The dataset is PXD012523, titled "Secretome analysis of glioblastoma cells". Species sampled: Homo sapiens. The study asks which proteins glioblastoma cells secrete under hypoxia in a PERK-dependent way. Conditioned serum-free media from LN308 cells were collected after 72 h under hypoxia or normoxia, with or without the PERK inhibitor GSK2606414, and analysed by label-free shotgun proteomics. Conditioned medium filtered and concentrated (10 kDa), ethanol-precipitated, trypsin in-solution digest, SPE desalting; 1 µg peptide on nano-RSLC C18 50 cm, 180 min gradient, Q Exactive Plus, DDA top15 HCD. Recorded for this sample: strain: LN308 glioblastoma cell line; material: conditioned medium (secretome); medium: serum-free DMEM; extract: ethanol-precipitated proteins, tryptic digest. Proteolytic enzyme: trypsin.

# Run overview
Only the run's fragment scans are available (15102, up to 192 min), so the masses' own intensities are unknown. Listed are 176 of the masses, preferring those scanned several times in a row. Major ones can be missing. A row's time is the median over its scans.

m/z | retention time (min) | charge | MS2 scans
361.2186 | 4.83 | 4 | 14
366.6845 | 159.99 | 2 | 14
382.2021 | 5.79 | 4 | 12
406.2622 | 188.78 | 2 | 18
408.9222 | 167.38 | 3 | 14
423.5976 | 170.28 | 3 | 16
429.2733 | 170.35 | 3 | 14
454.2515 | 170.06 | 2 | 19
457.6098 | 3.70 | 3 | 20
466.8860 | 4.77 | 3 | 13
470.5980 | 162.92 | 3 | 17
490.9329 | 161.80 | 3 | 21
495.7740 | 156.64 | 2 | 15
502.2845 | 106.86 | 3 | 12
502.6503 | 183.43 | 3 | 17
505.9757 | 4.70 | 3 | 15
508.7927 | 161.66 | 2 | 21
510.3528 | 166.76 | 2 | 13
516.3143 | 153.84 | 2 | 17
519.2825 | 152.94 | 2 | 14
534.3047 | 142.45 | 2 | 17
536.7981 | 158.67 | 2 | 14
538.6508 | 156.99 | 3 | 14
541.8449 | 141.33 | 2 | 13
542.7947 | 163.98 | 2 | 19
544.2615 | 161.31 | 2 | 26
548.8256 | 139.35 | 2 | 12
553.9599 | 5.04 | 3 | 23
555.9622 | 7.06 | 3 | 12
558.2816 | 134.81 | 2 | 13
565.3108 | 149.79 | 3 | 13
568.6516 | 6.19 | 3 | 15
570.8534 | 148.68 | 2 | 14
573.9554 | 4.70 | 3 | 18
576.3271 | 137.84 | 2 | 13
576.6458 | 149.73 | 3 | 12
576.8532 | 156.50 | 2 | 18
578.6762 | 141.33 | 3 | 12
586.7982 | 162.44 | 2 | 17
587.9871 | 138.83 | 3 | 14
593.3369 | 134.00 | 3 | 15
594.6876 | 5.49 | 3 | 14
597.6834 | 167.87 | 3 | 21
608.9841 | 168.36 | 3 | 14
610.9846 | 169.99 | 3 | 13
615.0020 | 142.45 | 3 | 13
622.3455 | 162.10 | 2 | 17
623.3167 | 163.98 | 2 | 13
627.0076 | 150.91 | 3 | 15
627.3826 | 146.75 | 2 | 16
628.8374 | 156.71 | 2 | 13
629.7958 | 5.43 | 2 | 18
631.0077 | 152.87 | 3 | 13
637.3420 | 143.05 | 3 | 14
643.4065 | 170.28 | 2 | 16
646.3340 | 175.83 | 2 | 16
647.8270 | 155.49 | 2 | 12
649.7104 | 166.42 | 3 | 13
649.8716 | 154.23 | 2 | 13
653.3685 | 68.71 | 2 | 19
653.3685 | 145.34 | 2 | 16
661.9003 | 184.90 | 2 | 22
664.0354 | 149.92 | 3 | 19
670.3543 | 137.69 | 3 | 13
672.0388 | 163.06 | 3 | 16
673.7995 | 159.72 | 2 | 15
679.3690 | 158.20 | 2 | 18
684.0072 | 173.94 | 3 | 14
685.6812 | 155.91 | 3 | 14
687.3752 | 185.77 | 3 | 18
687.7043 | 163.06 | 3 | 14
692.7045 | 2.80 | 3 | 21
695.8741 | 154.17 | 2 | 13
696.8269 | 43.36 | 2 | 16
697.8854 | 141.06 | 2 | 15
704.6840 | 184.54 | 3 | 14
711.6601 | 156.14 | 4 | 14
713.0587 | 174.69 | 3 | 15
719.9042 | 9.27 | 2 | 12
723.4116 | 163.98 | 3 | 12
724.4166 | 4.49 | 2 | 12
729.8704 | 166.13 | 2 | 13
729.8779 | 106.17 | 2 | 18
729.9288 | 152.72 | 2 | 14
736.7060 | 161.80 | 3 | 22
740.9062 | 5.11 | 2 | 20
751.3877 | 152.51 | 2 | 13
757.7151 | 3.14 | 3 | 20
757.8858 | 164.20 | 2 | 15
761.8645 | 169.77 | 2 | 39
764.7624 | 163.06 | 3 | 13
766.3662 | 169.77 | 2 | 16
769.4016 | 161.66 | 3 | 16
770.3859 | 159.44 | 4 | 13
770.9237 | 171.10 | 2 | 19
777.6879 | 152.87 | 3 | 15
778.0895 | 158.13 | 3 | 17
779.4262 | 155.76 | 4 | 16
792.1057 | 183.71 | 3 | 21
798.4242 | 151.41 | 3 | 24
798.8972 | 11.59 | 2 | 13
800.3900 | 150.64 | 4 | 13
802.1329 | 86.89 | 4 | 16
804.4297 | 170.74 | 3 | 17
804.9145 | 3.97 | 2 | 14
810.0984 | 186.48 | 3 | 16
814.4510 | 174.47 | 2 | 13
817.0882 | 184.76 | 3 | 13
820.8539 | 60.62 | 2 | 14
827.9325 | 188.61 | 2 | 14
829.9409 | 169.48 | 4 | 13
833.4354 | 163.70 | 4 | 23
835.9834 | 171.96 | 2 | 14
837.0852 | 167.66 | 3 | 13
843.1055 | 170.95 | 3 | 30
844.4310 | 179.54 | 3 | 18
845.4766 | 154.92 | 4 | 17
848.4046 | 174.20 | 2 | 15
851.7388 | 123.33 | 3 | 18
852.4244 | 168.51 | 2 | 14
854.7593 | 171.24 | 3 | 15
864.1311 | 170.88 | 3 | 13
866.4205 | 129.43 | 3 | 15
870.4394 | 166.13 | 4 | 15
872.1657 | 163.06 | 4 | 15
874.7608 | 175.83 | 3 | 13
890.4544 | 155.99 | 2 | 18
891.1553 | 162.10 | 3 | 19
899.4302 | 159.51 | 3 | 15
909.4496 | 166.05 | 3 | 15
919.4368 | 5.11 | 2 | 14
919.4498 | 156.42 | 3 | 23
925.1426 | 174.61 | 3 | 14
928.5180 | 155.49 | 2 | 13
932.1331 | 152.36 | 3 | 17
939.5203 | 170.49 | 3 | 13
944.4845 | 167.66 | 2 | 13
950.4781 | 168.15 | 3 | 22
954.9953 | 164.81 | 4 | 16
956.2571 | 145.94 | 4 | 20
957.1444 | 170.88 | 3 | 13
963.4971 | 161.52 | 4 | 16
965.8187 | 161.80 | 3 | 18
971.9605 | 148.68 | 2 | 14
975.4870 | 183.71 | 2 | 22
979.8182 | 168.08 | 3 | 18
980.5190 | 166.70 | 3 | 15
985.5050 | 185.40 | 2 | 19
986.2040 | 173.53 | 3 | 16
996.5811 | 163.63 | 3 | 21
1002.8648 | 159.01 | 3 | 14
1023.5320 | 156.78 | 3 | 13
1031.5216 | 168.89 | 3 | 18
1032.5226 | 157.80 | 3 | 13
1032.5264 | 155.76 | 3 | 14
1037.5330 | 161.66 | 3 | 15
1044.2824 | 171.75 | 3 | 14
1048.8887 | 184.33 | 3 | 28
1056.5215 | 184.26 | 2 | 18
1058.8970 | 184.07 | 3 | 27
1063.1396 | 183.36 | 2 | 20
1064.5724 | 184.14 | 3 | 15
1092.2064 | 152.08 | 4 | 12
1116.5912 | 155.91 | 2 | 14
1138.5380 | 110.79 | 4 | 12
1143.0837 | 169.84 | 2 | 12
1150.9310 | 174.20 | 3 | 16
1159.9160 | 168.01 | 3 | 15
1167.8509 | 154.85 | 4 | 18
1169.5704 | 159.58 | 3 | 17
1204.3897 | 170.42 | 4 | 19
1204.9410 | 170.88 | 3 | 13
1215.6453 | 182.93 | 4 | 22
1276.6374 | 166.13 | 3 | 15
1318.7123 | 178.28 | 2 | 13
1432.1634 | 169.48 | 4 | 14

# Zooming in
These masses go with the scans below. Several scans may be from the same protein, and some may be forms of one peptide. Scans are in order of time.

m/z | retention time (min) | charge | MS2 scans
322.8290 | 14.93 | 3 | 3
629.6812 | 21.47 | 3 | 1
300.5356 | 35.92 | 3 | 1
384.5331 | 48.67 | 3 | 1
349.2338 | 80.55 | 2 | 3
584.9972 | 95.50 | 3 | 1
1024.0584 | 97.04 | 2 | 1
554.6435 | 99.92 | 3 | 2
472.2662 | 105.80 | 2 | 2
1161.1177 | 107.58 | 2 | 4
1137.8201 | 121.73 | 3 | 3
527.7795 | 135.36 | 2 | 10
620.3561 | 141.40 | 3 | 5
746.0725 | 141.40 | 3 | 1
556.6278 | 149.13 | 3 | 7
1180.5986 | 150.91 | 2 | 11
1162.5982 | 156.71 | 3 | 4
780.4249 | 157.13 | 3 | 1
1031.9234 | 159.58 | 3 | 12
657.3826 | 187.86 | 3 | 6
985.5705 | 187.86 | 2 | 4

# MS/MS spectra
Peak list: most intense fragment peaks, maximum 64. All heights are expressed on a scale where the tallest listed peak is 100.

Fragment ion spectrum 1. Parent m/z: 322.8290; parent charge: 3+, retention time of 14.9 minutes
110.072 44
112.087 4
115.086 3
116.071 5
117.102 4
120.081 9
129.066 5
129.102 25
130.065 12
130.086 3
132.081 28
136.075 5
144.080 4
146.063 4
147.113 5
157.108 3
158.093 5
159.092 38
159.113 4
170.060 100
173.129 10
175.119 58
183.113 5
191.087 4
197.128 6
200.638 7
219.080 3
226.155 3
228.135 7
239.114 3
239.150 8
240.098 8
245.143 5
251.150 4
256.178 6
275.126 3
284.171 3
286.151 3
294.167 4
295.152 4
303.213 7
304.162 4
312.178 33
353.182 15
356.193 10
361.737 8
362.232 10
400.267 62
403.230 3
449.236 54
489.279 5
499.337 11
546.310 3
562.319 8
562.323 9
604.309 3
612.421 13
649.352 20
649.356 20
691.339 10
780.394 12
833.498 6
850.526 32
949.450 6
Peak labels:
  175.119 y1
  312.178 y2
  449.236 y3
  562.319 y4
  649.352 y5
  780.394 y6
  157.108 y1-H2O
  158.093 y1-NH3
  294.167 y2-H2O
  295.152 y2-NH3
  110.072 Imm-H
  112.087 Imm-R-NH3
  159.092 Imm-W
Candidates:
1) WMSLHHR | near certain

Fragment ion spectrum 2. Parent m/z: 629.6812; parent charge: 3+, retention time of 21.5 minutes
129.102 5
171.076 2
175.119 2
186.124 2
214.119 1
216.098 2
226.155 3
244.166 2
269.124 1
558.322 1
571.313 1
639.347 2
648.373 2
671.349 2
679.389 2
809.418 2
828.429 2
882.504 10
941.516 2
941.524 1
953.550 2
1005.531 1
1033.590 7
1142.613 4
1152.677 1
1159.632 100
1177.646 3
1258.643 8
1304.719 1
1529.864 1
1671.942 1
Peak labels:
  244.166 y2
  558.322 y5
  882.504 y8
  1304.719 y12
  1529.864 y14
  1671.942 y16
  216.098 b2
  809.418 b8
  1005.531 b10
  129.102 y1-H2O
  226.155 y2-H2O
  269.124 b3-H2O
Candidates:
1) [Carbamidomethyl]-ASAAPKPEPVPVQKGEPK | long shot

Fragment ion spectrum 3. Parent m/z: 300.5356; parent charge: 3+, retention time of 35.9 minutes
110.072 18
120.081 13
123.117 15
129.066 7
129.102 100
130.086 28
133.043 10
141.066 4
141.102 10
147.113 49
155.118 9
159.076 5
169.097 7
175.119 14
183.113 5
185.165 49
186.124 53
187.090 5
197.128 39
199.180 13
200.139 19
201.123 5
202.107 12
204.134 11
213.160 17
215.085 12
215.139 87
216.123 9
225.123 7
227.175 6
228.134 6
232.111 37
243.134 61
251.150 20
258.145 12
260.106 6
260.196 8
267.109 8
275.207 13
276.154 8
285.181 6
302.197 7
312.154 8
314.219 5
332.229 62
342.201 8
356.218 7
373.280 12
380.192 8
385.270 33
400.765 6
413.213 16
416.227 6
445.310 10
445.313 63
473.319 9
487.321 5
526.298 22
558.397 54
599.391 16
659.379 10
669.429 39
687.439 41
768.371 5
Peak labels:
  147.113 y1
  275.207 y2
  332.229 y3
  445.313 y4
  558.397 y5
  687.439 y6
  400.765 y7(2+)
  213.160 b2
  342.201 b3
  129.102 y1-H2O
  130.086 y1-NH3
  314.219 y3-H2O
  669.429 y6-H2O
  185.165 a2
  356.218 internal LEI
Candidates:
1) VLEILGKK | near certain

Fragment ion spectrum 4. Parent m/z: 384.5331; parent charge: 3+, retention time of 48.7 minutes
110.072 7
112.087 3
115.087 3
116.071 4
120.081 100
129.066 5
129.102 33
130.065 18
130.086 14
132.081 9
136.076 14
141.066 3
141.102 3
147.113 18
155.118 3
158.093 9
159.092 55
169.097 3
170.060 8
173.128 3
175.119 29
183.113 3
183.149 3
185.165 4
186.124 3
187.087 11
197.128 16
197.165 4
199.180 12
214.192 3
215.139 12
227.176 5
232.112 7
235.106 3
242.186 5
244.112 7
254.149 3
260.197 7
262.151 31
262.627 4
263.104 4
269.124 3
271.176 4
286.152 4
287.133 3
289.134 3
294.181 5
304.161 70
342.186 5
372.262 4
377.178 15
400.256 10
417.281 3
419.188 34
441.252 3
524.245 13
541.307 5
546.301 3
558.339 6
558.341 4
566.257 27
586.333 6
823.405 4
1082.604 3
Peak labels:
  175.119 y1
  304.161 y2
  419.188 y3
  566.257 y4
  242.186 b2
  400.256 b4
  586.333 b5
  158.093 y1-NH3
  286.152 y2-H2O
  287.133 y2-NH3
  214.192 a2
  372.262 a4
  558.339 a5
  235.106 internal FD-CO
  263.104 internal FD
  112.087 Imm-R-NH3
  120.081 Imm-F
  159.092 Imm-W
Candidates:
1) KLSAWFDER | near certain

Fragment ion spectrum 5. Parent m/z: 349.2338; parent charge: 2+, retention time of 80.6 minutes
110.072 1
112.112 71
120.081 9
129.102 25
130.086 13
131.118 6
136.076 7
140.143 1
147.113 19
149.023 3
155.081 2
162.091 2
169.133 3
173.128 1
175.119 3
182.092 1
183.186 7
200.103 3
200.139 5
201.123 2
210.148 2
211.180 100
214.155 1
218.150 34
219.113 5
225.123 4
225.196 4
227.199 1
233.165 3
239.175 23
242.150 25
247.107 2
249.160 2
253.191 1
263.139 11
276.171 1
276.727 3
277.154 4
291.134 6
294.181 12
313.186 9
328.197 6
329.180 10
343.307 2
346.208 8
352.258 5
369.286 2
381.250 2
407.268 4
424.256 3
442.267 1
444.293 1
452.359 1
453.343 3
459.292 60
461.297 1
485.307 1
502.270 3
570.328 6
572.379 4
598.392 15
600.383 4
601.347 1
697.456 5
Peak labels:
  147.113 y1
  218.150 y2
  598.392 y6
  381.250 b4
  129.102 y1-H2O
  130.086 y1-NH3
  200.139 y2-H2O
  201.123 y2-NH3
  697.456 p
Candidates:
1) VALPVAK | toss-up
2) VILPGAK | long shot
Another sequence also explains some of the peaks.

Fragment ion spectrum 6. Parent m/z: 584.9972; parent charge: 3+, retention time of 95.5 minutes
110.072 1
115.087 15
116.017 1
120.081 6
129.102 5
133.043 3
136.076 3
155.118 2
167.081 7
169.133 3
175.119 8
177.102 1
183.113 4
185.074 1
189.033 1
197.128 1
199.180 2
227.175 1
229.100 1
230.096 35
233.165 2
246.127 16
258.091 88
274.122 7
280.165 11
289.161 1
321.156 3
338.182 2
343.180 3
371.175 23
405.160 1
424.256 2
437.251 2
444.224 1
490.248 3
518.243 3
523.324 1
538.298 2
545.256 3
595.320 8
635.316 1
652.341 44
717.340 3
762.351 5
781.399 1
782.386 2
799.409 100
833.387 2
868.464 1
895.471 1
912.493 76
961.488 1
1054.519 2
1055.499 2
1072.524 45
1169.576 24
Peak labels:
  175.119 y1
  289.161 y2
  762.351 y7
  833.387 y8
  961.488 y9
  183.113 b2
  424.256 b4
  523.324 b5
  155.118 a2
  120.081 Imm-F
Candidates:
1) [Delta:H(2)C(2)]-VGLQVVAVKAPGFGDNR | long shot

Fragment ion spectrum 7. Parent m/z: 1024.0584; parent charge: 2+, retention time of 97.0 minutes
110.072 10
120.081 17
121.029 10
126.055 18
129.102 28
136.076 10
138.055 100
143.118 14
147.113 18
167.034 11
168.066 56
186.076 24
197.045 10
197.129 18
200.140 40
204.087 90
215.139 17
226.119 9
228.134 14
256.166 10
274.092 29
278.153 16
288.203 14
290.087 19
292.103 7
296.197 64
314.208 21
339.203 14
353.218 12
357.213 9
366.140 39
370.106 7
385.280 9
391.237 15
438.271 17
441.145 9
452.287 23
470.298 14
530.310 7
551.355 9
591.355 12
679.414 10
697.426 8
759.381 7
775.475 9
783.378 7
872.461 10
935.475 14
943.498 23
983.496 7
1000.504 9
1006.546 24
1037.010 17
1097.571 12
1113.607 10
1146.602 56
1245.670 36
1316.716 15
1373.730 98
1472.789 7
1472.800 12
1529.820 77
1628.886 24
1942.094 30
Peak labels: none
Candidates: unassigned

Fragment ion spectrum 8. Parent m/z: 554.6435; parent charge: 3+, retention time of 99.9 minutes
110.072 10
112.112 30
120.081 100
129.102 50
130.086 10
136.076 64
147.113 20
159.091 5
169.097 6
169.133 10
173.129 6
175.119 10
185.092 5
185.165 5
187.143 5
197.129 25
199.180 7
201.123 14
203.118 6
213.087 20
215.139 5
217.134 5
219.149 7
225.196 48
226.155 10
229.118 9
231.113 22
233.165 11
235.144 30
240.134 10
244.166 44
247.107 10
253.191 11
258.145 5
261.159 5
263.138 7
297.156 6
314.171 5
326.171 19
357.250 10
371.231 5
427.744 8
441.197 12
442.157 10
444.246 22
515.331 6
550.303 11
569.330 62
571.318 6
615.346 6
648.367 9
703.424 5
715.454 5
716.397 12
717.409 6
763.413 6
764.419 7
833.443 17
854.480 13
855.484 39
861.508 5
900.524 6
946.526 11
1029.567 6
Peak labels:
  147.113 y1
  244.166 y2
  357.250 y3
  569.330 y5
  716.397 y6
  900.524 y8
  1029.567 y9
  263.138 b2
  833.443 b7
  946.526 b8
  129.102 y1-H2O
  130.086 y1-NH3
  226.155 y2-H2O
  615.346 b5-H2O
  235.144 a2
  185.092 internal PD-CO
  201.123 internal VE-CO
  213.087 internal PD
  229.118 internal VE
  233.165 internal LF-CO
  240.134 internal EK-H2O
  258.145 internal EK
  261.159 internal LF
  314.171 internal LEA
  326.171 internal PDL
  371.231 internal EKL
  120.081 Imm-F
  136.076 Imm-Y
Candidates:
1) YVEKLEALFPDLPK | near certain

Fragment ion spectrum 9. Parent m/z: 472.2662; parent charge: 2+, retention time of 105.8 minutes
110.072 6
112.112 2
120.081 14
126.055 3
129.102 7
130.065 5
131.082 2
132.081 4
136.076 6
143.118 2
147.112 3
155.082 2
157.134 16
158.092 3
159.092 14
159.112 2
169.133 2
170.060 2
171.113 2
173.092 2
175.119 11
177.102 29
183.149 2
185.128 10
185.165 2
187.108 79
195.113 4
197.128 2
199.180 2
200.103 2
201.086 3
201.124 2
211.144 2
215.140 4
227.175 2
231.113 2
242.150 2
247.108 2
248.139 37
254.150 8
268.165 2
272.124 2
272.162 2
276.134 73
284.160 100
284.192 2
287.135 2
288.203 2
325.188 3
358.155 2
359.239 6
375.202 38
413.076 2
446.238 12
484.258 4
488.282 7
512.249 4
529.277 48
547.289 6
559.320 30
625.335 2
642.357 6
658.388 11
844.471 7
Peak labels:
  187.108 y2
  284.160 y3
  276.134 b2
  375.202 b3
  446.238 b4
  547.289 b5
  529.277 b5-H2O
  642.357 b6-H2O
  177.102 a1
  248.139 a2
  143.118 internal AV-CO
  155.082 internal AT-H2O
  171.113 internal AV
  173.092 internal AT
  183.149 internal LP-CO
  195.113 internal PP
  197.128 internal TL-H2O
  211.144 internal LP
  215.140 internal TL
  242.150 internal AVA
  254.150 internal VAT-H2O
  272.162 internal VAT
  120.081 Imm-F
Candidates:
1) [Carbamidomethyl]-FAVATLPPA | likely

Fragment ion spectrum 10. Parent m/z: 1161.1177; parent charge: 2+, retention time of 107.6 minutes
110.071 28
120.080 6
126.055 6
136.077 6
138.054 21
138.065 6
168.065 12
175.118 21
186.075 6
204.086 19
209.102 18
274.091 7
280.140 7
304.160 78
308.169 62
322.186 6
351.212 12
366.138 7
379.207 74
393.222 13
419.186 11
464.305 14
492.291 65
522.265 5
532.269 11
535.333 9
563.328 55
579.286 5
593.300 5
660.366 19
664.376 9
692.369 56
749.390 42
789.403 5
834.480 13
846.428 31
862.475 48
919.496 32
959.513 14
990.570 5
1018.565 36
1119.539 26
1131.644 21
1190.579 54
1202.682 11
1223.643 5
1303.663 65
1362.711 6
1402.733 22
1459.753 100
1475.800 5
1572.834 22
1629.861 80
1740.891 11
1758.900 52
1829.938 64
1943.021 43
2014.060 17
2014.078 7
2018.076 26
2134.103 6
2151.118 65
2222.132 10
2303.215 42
Peak labels:
  175.118 y1
  304.160 y2
  419.186 y3
  532.269 y4
  660.366 y5
  789.403 y6
  846.428 y7
  959.513 y8
  1119.539 y9
  1190.579 y10
  1303.663 y11
  1402.733 y12
  1459.753 y13
  1572.834 y14
  1629.861 y15
  1758.900 y16
  1829.938 y17
  1943.021 y18
  2014.060 y19
  2151.118 y20
  308.169 b3
  379.207 b4
  492.291 b5
  563.328 b6
  692.369 b7
  749.390 b8
  862.475 b9
  919.496 b10
  1018.565 b11
  1131.644 b12
  1202.682 b13
  1362.711 b14
  1475.800 b15
  2018.076 b20
  1740.891 y16-H2O
  2134.103 y20-NH3
  351.212 a4
  535.333 a6
  664.376 a7
  834.480 a9
  990.570 a11
  209.102 internal AH
  280.140 internal AHA
  322.186 internal HAL
  393.222 internal AHAL
  110.071 Imm-H
Candidates:
1) VAHALAEGLGVIAC[Carbamidomethyl]IGEKLDER | near certain

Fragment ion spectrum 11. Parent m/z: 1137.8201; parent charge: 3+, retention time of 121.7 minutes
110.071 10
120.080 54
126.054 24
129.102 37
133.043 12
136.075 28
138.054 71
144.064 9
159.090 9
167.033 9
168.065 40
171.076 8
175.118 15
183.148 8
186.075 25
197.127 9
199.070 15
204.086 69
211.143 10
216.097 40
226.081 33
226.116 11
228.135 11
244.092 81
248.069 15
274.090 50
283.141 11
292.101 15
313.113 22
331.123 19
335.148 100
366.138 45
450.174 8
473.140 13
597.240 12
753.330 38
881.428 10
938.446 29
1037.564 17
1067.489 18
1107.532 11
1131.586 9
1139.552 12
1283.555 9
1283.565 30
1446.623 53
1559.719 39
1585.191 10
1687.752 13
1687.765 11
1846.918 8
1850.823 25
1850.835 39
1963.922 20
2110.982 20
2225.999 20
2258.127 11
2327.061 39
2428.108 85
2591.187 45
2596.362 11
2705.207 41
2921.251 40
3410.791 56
Peak labels:
  175.118 y1
  335.148 y2
  450.174 y3
  597.240 y4
  753.330 y6
  881.428 y7
  938.446 y8
  1067.489 y9
  1283.565 y11
  1446.623 y12
  1559.719 y13
  1687.765 y14
  1850.835 y15
  1963.922 y16
  2110.982 y17
  2225.999 y18
  2327.061 y19
  2428.108 y20
  2705.207 y22
  244.092 b2
  331.123 b3
  226.081 b2-H2O
  313.113 b3-H2O
  473.140 b4-H2O
  216.097 a2
  248.069 internal SC[Carbamidomethyl]
  120.080 Imm-F
  133.043 Imm-C(cam)
  136.075 Imm-Y
Candidates:
1) NESC[Carbamidomethyl]SENYTTDFIYQLYSEEGKGVFDC[Carbamidomethyl]R | near certain

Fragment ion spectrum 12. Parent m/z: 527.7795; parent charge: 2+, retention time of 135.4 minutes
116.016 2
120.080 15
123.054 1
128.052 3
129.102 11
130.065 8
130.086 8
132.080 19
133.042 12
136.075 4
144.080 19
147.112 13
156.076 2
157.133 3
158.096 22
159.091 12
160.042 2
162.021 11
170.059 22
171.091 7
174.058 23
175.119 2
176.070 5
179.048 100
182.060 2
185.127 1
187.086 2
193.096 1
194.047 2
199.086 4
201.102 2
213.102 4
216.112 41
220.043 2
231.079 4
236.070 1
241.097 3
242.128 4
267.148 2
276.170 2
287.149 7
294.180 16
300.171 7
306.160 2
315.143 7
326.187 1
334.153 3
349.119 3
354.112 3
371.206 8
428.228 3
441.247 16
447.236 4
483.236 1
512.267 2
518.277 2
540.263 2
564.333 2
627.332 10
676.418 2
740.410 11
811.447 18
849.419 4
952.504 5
Peak labels:
  147.112 y1
  294.180 y2
  441.247 y3
  627.332 y4
  740.410 y5
  811.447 y6
  315.143 b2
  428.228 b3
  129.102 y1-H2O
  130.086 y1-NH3
  276.170 y2-H2O
  216.112 a1
  287.149 a2
  371.206 internal ALW
  447.236 internal LWF
  518.277 internal ALWF
  120.080 Imm-F
  159.091 Imm-W
Candidates:
1) [Carbamidomethyl]-WALWFFK | very likely

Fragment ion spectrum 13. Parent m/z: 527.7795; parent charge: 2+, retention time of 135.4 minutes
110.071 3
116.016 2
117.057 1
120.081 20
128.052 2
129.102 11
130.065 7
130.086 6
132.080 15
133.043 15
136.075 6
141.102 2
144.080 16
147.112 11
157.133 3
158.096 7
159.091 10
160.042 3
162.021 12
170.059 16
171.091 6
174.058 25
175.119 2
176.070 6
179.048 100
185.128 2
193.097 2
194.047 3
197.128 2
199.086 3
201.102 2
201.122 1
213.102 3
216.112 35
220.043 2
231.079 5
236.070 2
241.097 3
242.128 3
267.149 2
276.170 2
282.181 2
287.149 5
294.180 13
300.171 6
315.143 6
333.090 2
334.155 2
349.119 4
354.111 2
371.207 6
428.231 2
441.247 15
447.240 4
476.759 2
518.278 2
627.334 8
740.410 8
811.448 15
The same precursor as scan 12 and at about the same time. Shared peaks include that scan's b2, b3, y1, y2, y3, y5 and y6.
Peak labels:
  147.112 y1
  294.180 y2
  441.247 y3
  740.410 y5
  811.448 y6
  315.143 b2
  428.231 b3
  129.102 y1-H2O
  130.086 y1-NH3
  276.170 y2-H2O
  216.112 a1
  287.149 a2
  371.207 internal ALW
  447.240 internal LWF
  120.081 Imm-F
  159.091 Imm-W
Candidates:
1) [Carbamidomethyl]-WALWFFK | very likely

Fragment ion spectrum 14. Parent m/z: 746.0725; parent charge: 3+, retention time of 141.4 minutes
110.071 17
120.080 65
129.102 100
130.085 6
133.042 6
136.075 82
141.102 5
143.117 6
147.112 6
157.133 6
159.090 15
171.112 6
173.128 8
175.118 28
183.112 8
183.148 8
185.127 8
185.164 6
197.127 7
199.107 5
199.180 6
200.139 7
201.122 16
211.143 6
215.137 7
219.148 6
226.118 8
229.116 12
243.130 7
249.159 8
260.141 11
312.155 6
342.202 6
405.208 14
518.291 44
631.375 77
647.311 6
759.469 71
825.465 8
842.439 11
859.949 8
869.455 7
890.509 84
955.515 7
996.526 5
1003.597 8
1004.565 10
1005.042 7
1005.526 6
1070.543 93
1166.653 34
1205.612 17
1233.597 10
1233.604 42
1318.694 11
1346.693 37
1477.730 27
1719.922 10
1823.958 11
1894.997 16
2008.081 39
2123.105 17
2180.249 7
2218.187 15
Peak labels:
  175.118 y1
  405.208 y3
  518.291 y4
  631.375 y5
  759.469 y6
  890.509 y7
  1003.597 y8
  1166.653 y9
  1823.958 y15
  1894.997 y16
  2008.081 y17
  2123.105 y18
  229.116 b2
  342.202 b3
  955.515 b9
  1070.543 b10
  1233.604 b11
  1346.693 b12
  1477.730 b13
  201.122 a2
  1205.612 a11
  1318.694 a12
  157.133 internal LA-CO
  185.127 internal LA
  197.127 internal LT-H2O
  215.137 internal LT
  260.141 internal MK
  136.075 Imm-Y
Candidates:
1) LDLAGRDLTDYLMKILTER | near certain

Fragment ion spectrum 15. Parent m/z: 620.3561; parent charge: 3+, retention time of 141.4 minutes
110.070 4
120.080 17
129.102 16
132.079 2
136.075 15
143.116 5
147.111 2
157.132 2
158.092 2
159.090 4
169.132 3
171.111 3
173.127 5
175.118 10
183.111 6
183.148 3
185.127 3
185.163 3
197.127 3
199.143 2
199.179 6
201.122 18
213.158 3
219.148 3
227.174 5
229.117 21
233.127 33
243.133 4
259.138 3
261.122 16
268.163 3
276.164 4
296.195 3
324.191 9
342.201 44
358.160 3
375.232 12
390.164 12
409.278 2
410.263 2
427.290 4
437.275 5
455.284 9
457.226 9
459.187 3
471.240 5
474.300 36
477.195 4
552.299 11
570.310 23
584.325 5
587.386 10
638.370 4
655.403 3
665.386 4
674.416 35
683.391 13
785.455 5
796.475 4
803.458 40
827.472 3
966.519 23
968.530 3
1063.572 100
Peak labels:
  175.118 y1
  276.164 y2
  375.232 y3
  474.300 y4
  587.386 y5
  674.416 y6
  803.458 y7
  966.519 y8
  1063.572 y9
  229.117 b2
  342.201 b3
  455.284 b4
  570.310 b5
  683.391 b6
  796.475 b7
  158.092 y1-NH3
  259.138 y2-NH3
  324.191 b3-H2O
  437.275 b4-H2O
  552.299 b5-H2O
  665.386 b6-H2O
  201.122 a2
  427.290 a4
  655.403 a6
  185.163 internal VI-CO
  199.143 internal VV
  199.179 internal IL-CO
  213.158 internal VI
  227.174 internal IL
  233.127 internal PY-CO
  261.122 internal PY
  390.164 internal PYE
  477.195 internal PYES
  136.075 Imm-Y
Candidates:
1) EVILDLIPYESIVVTR | near certain

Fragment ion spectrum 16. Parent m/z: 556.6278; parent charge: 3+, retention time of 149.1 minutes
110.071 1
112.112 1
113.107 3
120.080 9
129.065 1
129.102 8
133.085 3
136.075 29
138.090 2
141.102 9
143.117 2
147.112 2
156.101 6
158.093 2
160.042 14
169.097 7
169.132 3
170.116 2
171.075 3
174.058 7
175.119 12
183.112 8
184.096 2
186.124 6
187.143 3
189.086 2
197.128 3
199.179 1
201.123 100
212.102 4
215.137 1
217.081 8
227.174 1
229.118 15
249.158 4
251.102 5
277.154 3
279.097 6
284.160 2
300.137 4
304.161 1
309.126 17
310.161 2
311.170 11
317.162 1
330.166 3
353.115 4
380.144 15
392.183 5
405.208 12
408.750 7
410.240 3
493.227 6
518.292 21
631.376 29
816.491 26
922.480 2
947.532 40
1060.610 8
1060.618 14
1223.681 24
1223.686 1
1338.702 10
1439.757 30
Relative to scan 14, this peptide measures about 568.33 Da lighter. Shared peaks include that scan's y1, y3, y4 and y5. Moved by the same mass: scan 14's y17 to 1439.757 (y11 here).
Peak labels:
  175.119 y1
  304.161 y2
  405.208 y3
  518.292 y4
  631.376 y5
  816.491 y6
  408.750 y6(2+)
  947.532 y7
  1060.618 y8
  1223.681 y9
  1338.702 y10
  1439.757 y11
  229.118 b2
  330.166 b3
  158.093 y1-NH3
  201.123 a2
  187.143 internal LT-CO
  189.086 internal TD-CO
  197.128 internal LT-H2O
  199.179 internal IL-CO
  215.137 internal LT
  217.081 internal TD
  227.174 internal IL
  249.158 internal YL-CO
  251.102 internal DY-CO
  277.154 internal YL
  279.097 internal DY
  317.162 internal MK[Carbamidomethyl]
  380.144 internal TDY
  392.183 internal DYL
  493.227 internal LTDY
  136.075 Imm-Y
Candidates:
1) DLTDYLMK[Carbamidomethyl]ILTER | very likely

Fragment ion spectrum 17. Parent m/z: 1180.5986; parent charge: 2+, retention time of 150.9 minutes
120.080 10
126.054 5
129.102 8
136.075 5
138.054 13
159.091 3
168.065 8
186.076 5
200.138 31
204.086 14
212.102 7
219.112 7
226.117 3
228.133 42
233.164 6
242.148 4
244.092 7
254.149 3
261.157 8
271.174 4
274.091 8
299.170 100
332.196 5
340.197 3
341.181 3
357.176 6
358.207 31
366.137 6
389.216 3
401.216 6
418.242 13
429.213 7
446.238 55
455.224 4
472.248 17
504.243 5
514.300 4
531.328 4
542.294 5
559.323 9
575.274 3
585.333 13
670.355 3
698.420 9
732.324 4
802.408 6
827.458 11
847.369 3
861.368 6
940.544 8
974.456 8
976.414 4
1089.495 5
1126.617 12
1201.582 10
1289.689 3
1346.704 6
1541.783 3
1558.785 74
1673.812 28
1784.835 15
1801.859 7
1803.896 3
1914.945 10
Peak labels:
  261.157 y2
  358.207 y3
  472.248 y4
  585.333 y5
  698.420 y6
  827.458 y7
  940.544 y8
  1126.617 y9
  1289.689 y10
  1346.704 y11
  1558.785 y13
  1673.812 y14
  1801.859 y15
  1914.945 y16
  228.133 b2
  299.170 b3
  446.238 b4
  559.323 b5
  802.408 b7
  129.102 y1-H2O
  340.197 y3-H2O
  341.181 y3-NH3
  455.224 y4-NH3
  1784.835 y15-NH3
  670.355 b6-NH3
  200.138 a2
  271.174 a3
  418.242 a4
  531.328 a5
  212.102 internal NP
  219.112 internal AF
  242.148 internal IQ
  244.092 internal QD
  332.196 internal LAF
  357.176 internal IQD
  389.216 internal FIQ
  429.213 internal WIE
  504.243 internal FIQD
  542.294 internal WIEI
  120.080 Imm-F
  136.075 Imm-Y
  159.091 Imm-W
Candidates:
1) [Carbamidomethyl]-GLAFIQDPDGYWIEILNPNK | likely

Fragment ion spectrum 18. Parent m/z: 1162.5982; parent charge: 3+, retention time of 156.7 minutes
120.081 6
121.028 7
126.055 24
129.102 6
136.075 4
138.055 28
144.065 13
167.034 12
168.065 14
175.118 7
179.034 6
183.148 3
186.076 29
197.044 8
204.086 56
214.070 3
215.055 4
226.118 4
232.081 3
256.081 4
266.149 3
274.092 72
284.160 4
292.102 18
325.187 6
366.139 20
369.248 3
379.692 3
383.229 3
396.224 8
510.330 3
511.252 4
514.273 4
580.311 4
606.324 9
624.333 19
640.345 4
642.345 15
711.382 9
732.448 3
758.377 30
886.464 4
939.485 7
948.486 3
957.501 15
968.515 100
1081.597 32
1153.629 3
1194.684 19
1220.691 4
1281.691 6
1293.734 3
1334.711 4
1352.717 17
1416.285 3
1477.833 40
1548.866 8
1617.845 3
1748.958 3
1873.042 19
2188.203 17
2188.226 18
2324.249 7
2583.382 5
Peak labels: none
Candidates: unassigned

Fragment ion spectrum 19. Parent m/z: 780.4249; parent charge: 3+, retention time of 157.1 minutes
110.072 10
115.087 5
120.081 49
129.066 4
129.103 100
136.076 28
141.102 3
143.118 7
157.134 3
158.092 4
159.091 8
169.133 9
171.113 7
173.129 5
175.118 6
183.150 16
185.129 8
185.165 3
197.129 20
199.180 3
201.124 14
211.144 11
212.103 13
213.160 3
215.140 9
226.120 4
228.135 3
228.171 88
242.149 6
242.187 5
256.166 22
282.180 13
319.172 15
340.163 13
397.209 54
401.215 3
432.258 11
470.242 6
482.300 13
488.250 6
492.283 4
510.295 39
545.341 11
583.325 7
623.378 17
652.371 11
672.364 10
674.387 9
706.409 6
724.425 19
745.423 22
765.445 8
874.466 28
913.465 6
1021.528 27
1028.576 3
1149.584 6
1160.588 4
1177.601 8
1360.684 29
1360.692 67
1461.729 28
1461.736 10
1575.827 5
Peak labels:
  175.118 y1
  319.172 y3
  432.258 y4
  545.341 y5
  674.387 y6
  745.423 y7
  874.466 y8
  1021.528 y9
  1149.584 y10
  1360.684 y12
  1461.736 y13
  256.166 b2
  652.371 b6
  765.445 b7
  158.092 y1-NH3
  129.103 a1
  228.171 a2
  157.134 internal LA-CO
  169.133 internal VP-CO
  173.129 internal LS-CO
  183.150 internal PL-CO
  185.129 internal LA
  197.129 internal VP
  201.124 internal LS
  211.144 internal PL
  212.103 internal PN
  215.140 internal IT
  282.180 internal PLA
  340.163 internal PNQ
  397.209 internal PLAD
  510.295 internal PLADI
  623.378 internal PLADII
  120.081 Imm-F
Candidates:
1) [Carbamidomethyl]-VVPLADIITPNQFEAELLSGR | likely

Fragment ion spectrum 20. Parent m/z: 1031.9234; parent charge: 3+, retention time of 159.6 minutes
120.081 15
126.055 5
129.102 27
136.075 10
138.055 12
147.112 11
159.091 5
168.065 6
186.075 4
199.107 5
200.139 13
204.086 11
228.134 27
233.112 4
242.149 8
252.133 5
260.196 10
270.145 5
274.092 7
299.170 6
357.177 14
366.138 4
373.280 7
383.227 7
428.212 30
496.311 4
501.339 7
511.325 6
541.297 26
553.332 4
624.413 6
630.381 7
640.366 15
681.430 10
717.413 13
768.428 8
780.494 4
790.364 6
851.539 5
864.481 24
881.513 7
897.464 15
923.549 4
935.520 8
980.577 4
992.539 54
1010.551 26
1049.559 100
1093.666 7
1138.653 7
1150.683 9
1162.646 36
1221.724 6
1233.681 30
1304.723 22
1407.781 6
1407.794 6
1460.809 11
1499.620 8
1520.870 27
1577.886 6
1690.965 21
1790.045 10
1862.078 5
Peak labels:
  147.112 y1
  260.196 y2
  373.280 y3
  501.339 y4
  630.381 y5
  717.413 y6
  864.481 y7
  935.520 y8
  992.539 y9
  1049.559 y10
  1162.646 y11
  1233.681 y12
  1304.723 y13
  1460.809 y15
  228.134 b2
  357.177 b3
  428.212 b4
  541.297 b5
  640.366 b6
  768.428 b7
  897.464 b8
  1010.551 b9
  1138.653 b10
  1407.781 b13
  1520.870 b14
  1690.965 b16
  1790.045 b17
  129.102 y1-H2O
  200.139 a2
  199.107 internal PT
  242.149 internal QI
  252.133 internal PTA-H2O
  270.145 internal PTA
  299.170 internal GVAA
  383.227 internal PTAL
  496.311 internal PTALI
  553.332 internal PTALIG
  120.081 Imm-F
Candidates:
1) NLEAIVQEIKPTALIGVAAIGGAFSEQILK | near certain

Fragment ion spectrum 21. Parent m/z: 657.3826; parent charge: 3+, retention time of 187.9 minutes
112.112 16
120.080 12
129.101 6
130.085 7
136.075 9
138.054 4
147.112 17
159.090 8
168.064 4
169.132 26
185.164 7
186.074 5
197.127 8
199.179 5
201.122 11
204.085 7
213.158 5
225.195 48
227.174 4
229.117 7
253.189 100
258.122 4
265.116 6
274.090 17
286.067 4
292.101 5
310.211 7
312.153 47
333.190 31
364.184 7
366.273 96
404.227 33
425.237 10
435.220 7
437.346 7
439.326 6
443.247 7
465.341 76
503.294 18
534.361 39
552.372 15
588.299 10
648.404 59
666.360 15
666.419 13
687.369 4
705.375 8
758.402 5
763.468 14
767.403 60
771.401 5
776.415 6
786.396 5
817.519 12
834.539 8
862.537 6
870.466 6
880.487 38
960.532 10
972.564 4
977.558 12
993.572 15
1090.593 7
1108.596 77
Peak labels:
  147.112 y1
  333.190 y2
  404.227 y3
  503.294 y4
  666.360 y5
  767.403 y6
  880.487 y7
  993.572 y8
  1108.596 y9
  253.189 b2
  366.273 b3
  465.341 b4
  552.372 b5
  666.419 b6
  763.468 b7
  862.537 b8
  977.558 b9
  129.101 y1-H2O
  130.085 y1-NH3
  1090.593 y9-H2O
  534.361 b5-H2O
  648.404 b6-H2O
  960.532 b9-NH3
  112.112 a1
  225.195 a2
  437.346 a4
  834.539 a8
  169.132 internal PV-CO
  185.164 internal IV-CO
  197.127 internal PV
  199.179 internal LI-CO
  201.122 internal DI-CO
  213.158 internal IV
  227.174 internal LI
  229.117 internal DI
  258.122 internal AW
  265.116 internal TY
  312.153 internal PVD
  364.184 internal TYV
  425.237 internal PVDI
  435.220 internal TYVA
  443.247 internal DILT
  136.075 Imm-Y
  159.090 Imm-W
Candidates:
1) [Delta:H(2)C(2)]-LLIVSNPVDILTYVAWK | very likely

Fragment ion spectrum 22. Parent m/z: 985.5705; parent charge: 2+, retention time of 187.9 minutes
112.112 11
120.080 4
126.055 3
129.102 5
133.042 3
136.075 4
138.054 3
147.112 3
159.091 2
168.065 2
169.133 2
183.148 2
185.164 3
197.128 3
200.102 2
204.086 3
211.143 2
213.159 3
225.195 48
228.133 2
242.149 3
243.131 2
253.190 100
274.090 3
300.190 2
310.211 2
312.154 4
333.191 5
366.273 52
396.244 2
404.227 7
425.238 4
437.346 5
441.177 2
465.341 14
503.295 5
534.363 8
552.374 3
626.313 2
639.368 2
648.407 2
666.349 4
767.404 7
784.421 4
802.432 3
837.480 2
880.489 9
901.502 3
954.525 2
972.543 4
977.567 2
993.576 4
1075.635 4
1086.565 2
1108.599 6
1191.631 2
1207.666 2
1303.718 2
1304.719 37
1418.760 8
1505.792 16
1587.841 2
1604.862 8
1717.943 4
Same neutral mass as scan 21, at another charge and at about the same time. The peaks in common include scan 21's y1, y2, y3, y4, y6, y7, y8 and y9.
Peak labels:
  147.112 y1
  333.191 y2
  404.227 y3
  503.295 y4
  767.404 y6
  880.489 y7
  993.576 y8
  1108.599 y9
  1207.666 y10
  1304.719 y11
  1418.760 y12
  1505.792 y13
  1604.862 y14
  1717.943 y15
  253.190 b2
  366.273 b3
  465.341 b4
  552.374 b5
  977.567 b9
  129.102 y1-H2O
  1587.841 y14-NH3
  534.363 b5-H2O
  648.407 b6-H2O
  112.112 a1
  225.195 a2
  437.346 a4
  169.133 internal PV-CO
  185.164 internal IV-CO
  197.128 internal PV
  213.159 internal IV
  300.190 internal IVS
  312.154 internal PVD
  425.238 internal PVDI
  639.368 internal PVDILT
  136.075 Imm-Y
  159.091 Imm-W
Candidates:
1) [Delta:H(2)C(2)]-LLIVSNPVDILTYVAWK | very likely

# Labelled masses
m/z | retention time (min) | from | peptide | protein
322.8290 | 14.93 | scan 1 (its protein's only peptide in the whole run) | WMSLHHR | PAFAH1B3 (rests on one peptide)
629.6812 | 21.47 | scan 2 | [Carbamidomethyl]-ASAAPKPEPVPVQKGEPK (only a guess) | PDLIM5, if the peptide is right
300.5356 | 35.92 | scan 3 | VLEILGKK | NAMPT
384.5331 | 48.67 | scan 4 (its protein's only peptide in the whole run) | KLSAWFDER | ST3GAL1 (rests on one peptide)
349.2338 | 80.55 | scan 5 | VALPVAK (uncertain) | -
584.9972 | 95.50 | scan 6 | [Delta:H(2)C(2)]-VGLQVVAVKAPGFGDNR (only a guess) | HSPD1, if the peptide is right
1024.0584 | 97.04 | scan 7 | unknown | -
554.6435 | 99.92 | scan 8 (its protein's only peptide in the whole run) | YVEKLEALFPDLPK | PRUNE1 (rests on one peptide)
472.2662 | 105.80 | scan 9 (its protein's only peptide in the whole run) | [Carbamidomethyl]-FAVATLPPA (uncertain) | PSMB6, if the peptide is right (rests on one peptide)
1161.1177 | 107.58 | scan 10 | VAHALAEGLGVIAC[Carbamidomethyl]IGEKLDER | TPI1
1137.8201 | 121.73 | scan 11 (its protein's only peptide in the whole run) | NESC[Carbamidomethyl]SENYTTDFIYQLYSEEGKGVFDC[Carbamidomethyl]R | PFKP (rests on one peptide)
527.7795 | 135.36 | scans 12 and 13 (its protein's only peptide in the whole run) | [Carbamidomethyl]-WALWFFK | EIF4E (or a close relative) (rests on one peptide)
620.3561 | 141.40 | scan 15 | EVILDLIPYESIVVTR | QSOX2
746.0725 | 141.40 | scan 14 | LDLAGRDLTDYLMKILTER | ACTG1 (or a close relative)
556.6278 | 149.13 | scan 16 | DLTDYLMK[Carbamidomethyl]ILTER | ACTG1 (or a close relative)
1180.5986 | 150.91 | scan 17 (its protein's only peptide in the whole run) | [Carbamidomethyl]-GLAFIQDPDGYWIEILNPNK (uncertain) | GLO1, if the peptide is right (rests on one peptide)
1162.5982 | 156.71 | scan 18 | unknown | -
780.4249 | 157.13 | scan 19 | [Carbamidomethyl]-VVPLADIITPNQFEAELLSGR (uncertain) | PDXK, if the peptide is right
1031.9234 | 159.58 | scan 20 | NLEAIVQEIKPTALIGVAAIGGAFSEQILK | ME1
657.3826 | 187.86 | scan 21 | [Delta:H(2)C(2)]-LLIVSNPVDILTYVAWK | LDHA (or a close relative)
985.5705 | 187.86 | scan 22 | [Delta:H(2)C(2)]-LLIVSNPVDILTYVAWK | LDHA (or a close relative)

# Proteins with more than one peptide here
- Scans 14 and 16: 2 peptides of Actin, cytoplasmic 2 (ACTG1, P63261). These scans cover residues 178-196 of its 375 residues. Each could also come from a close relative.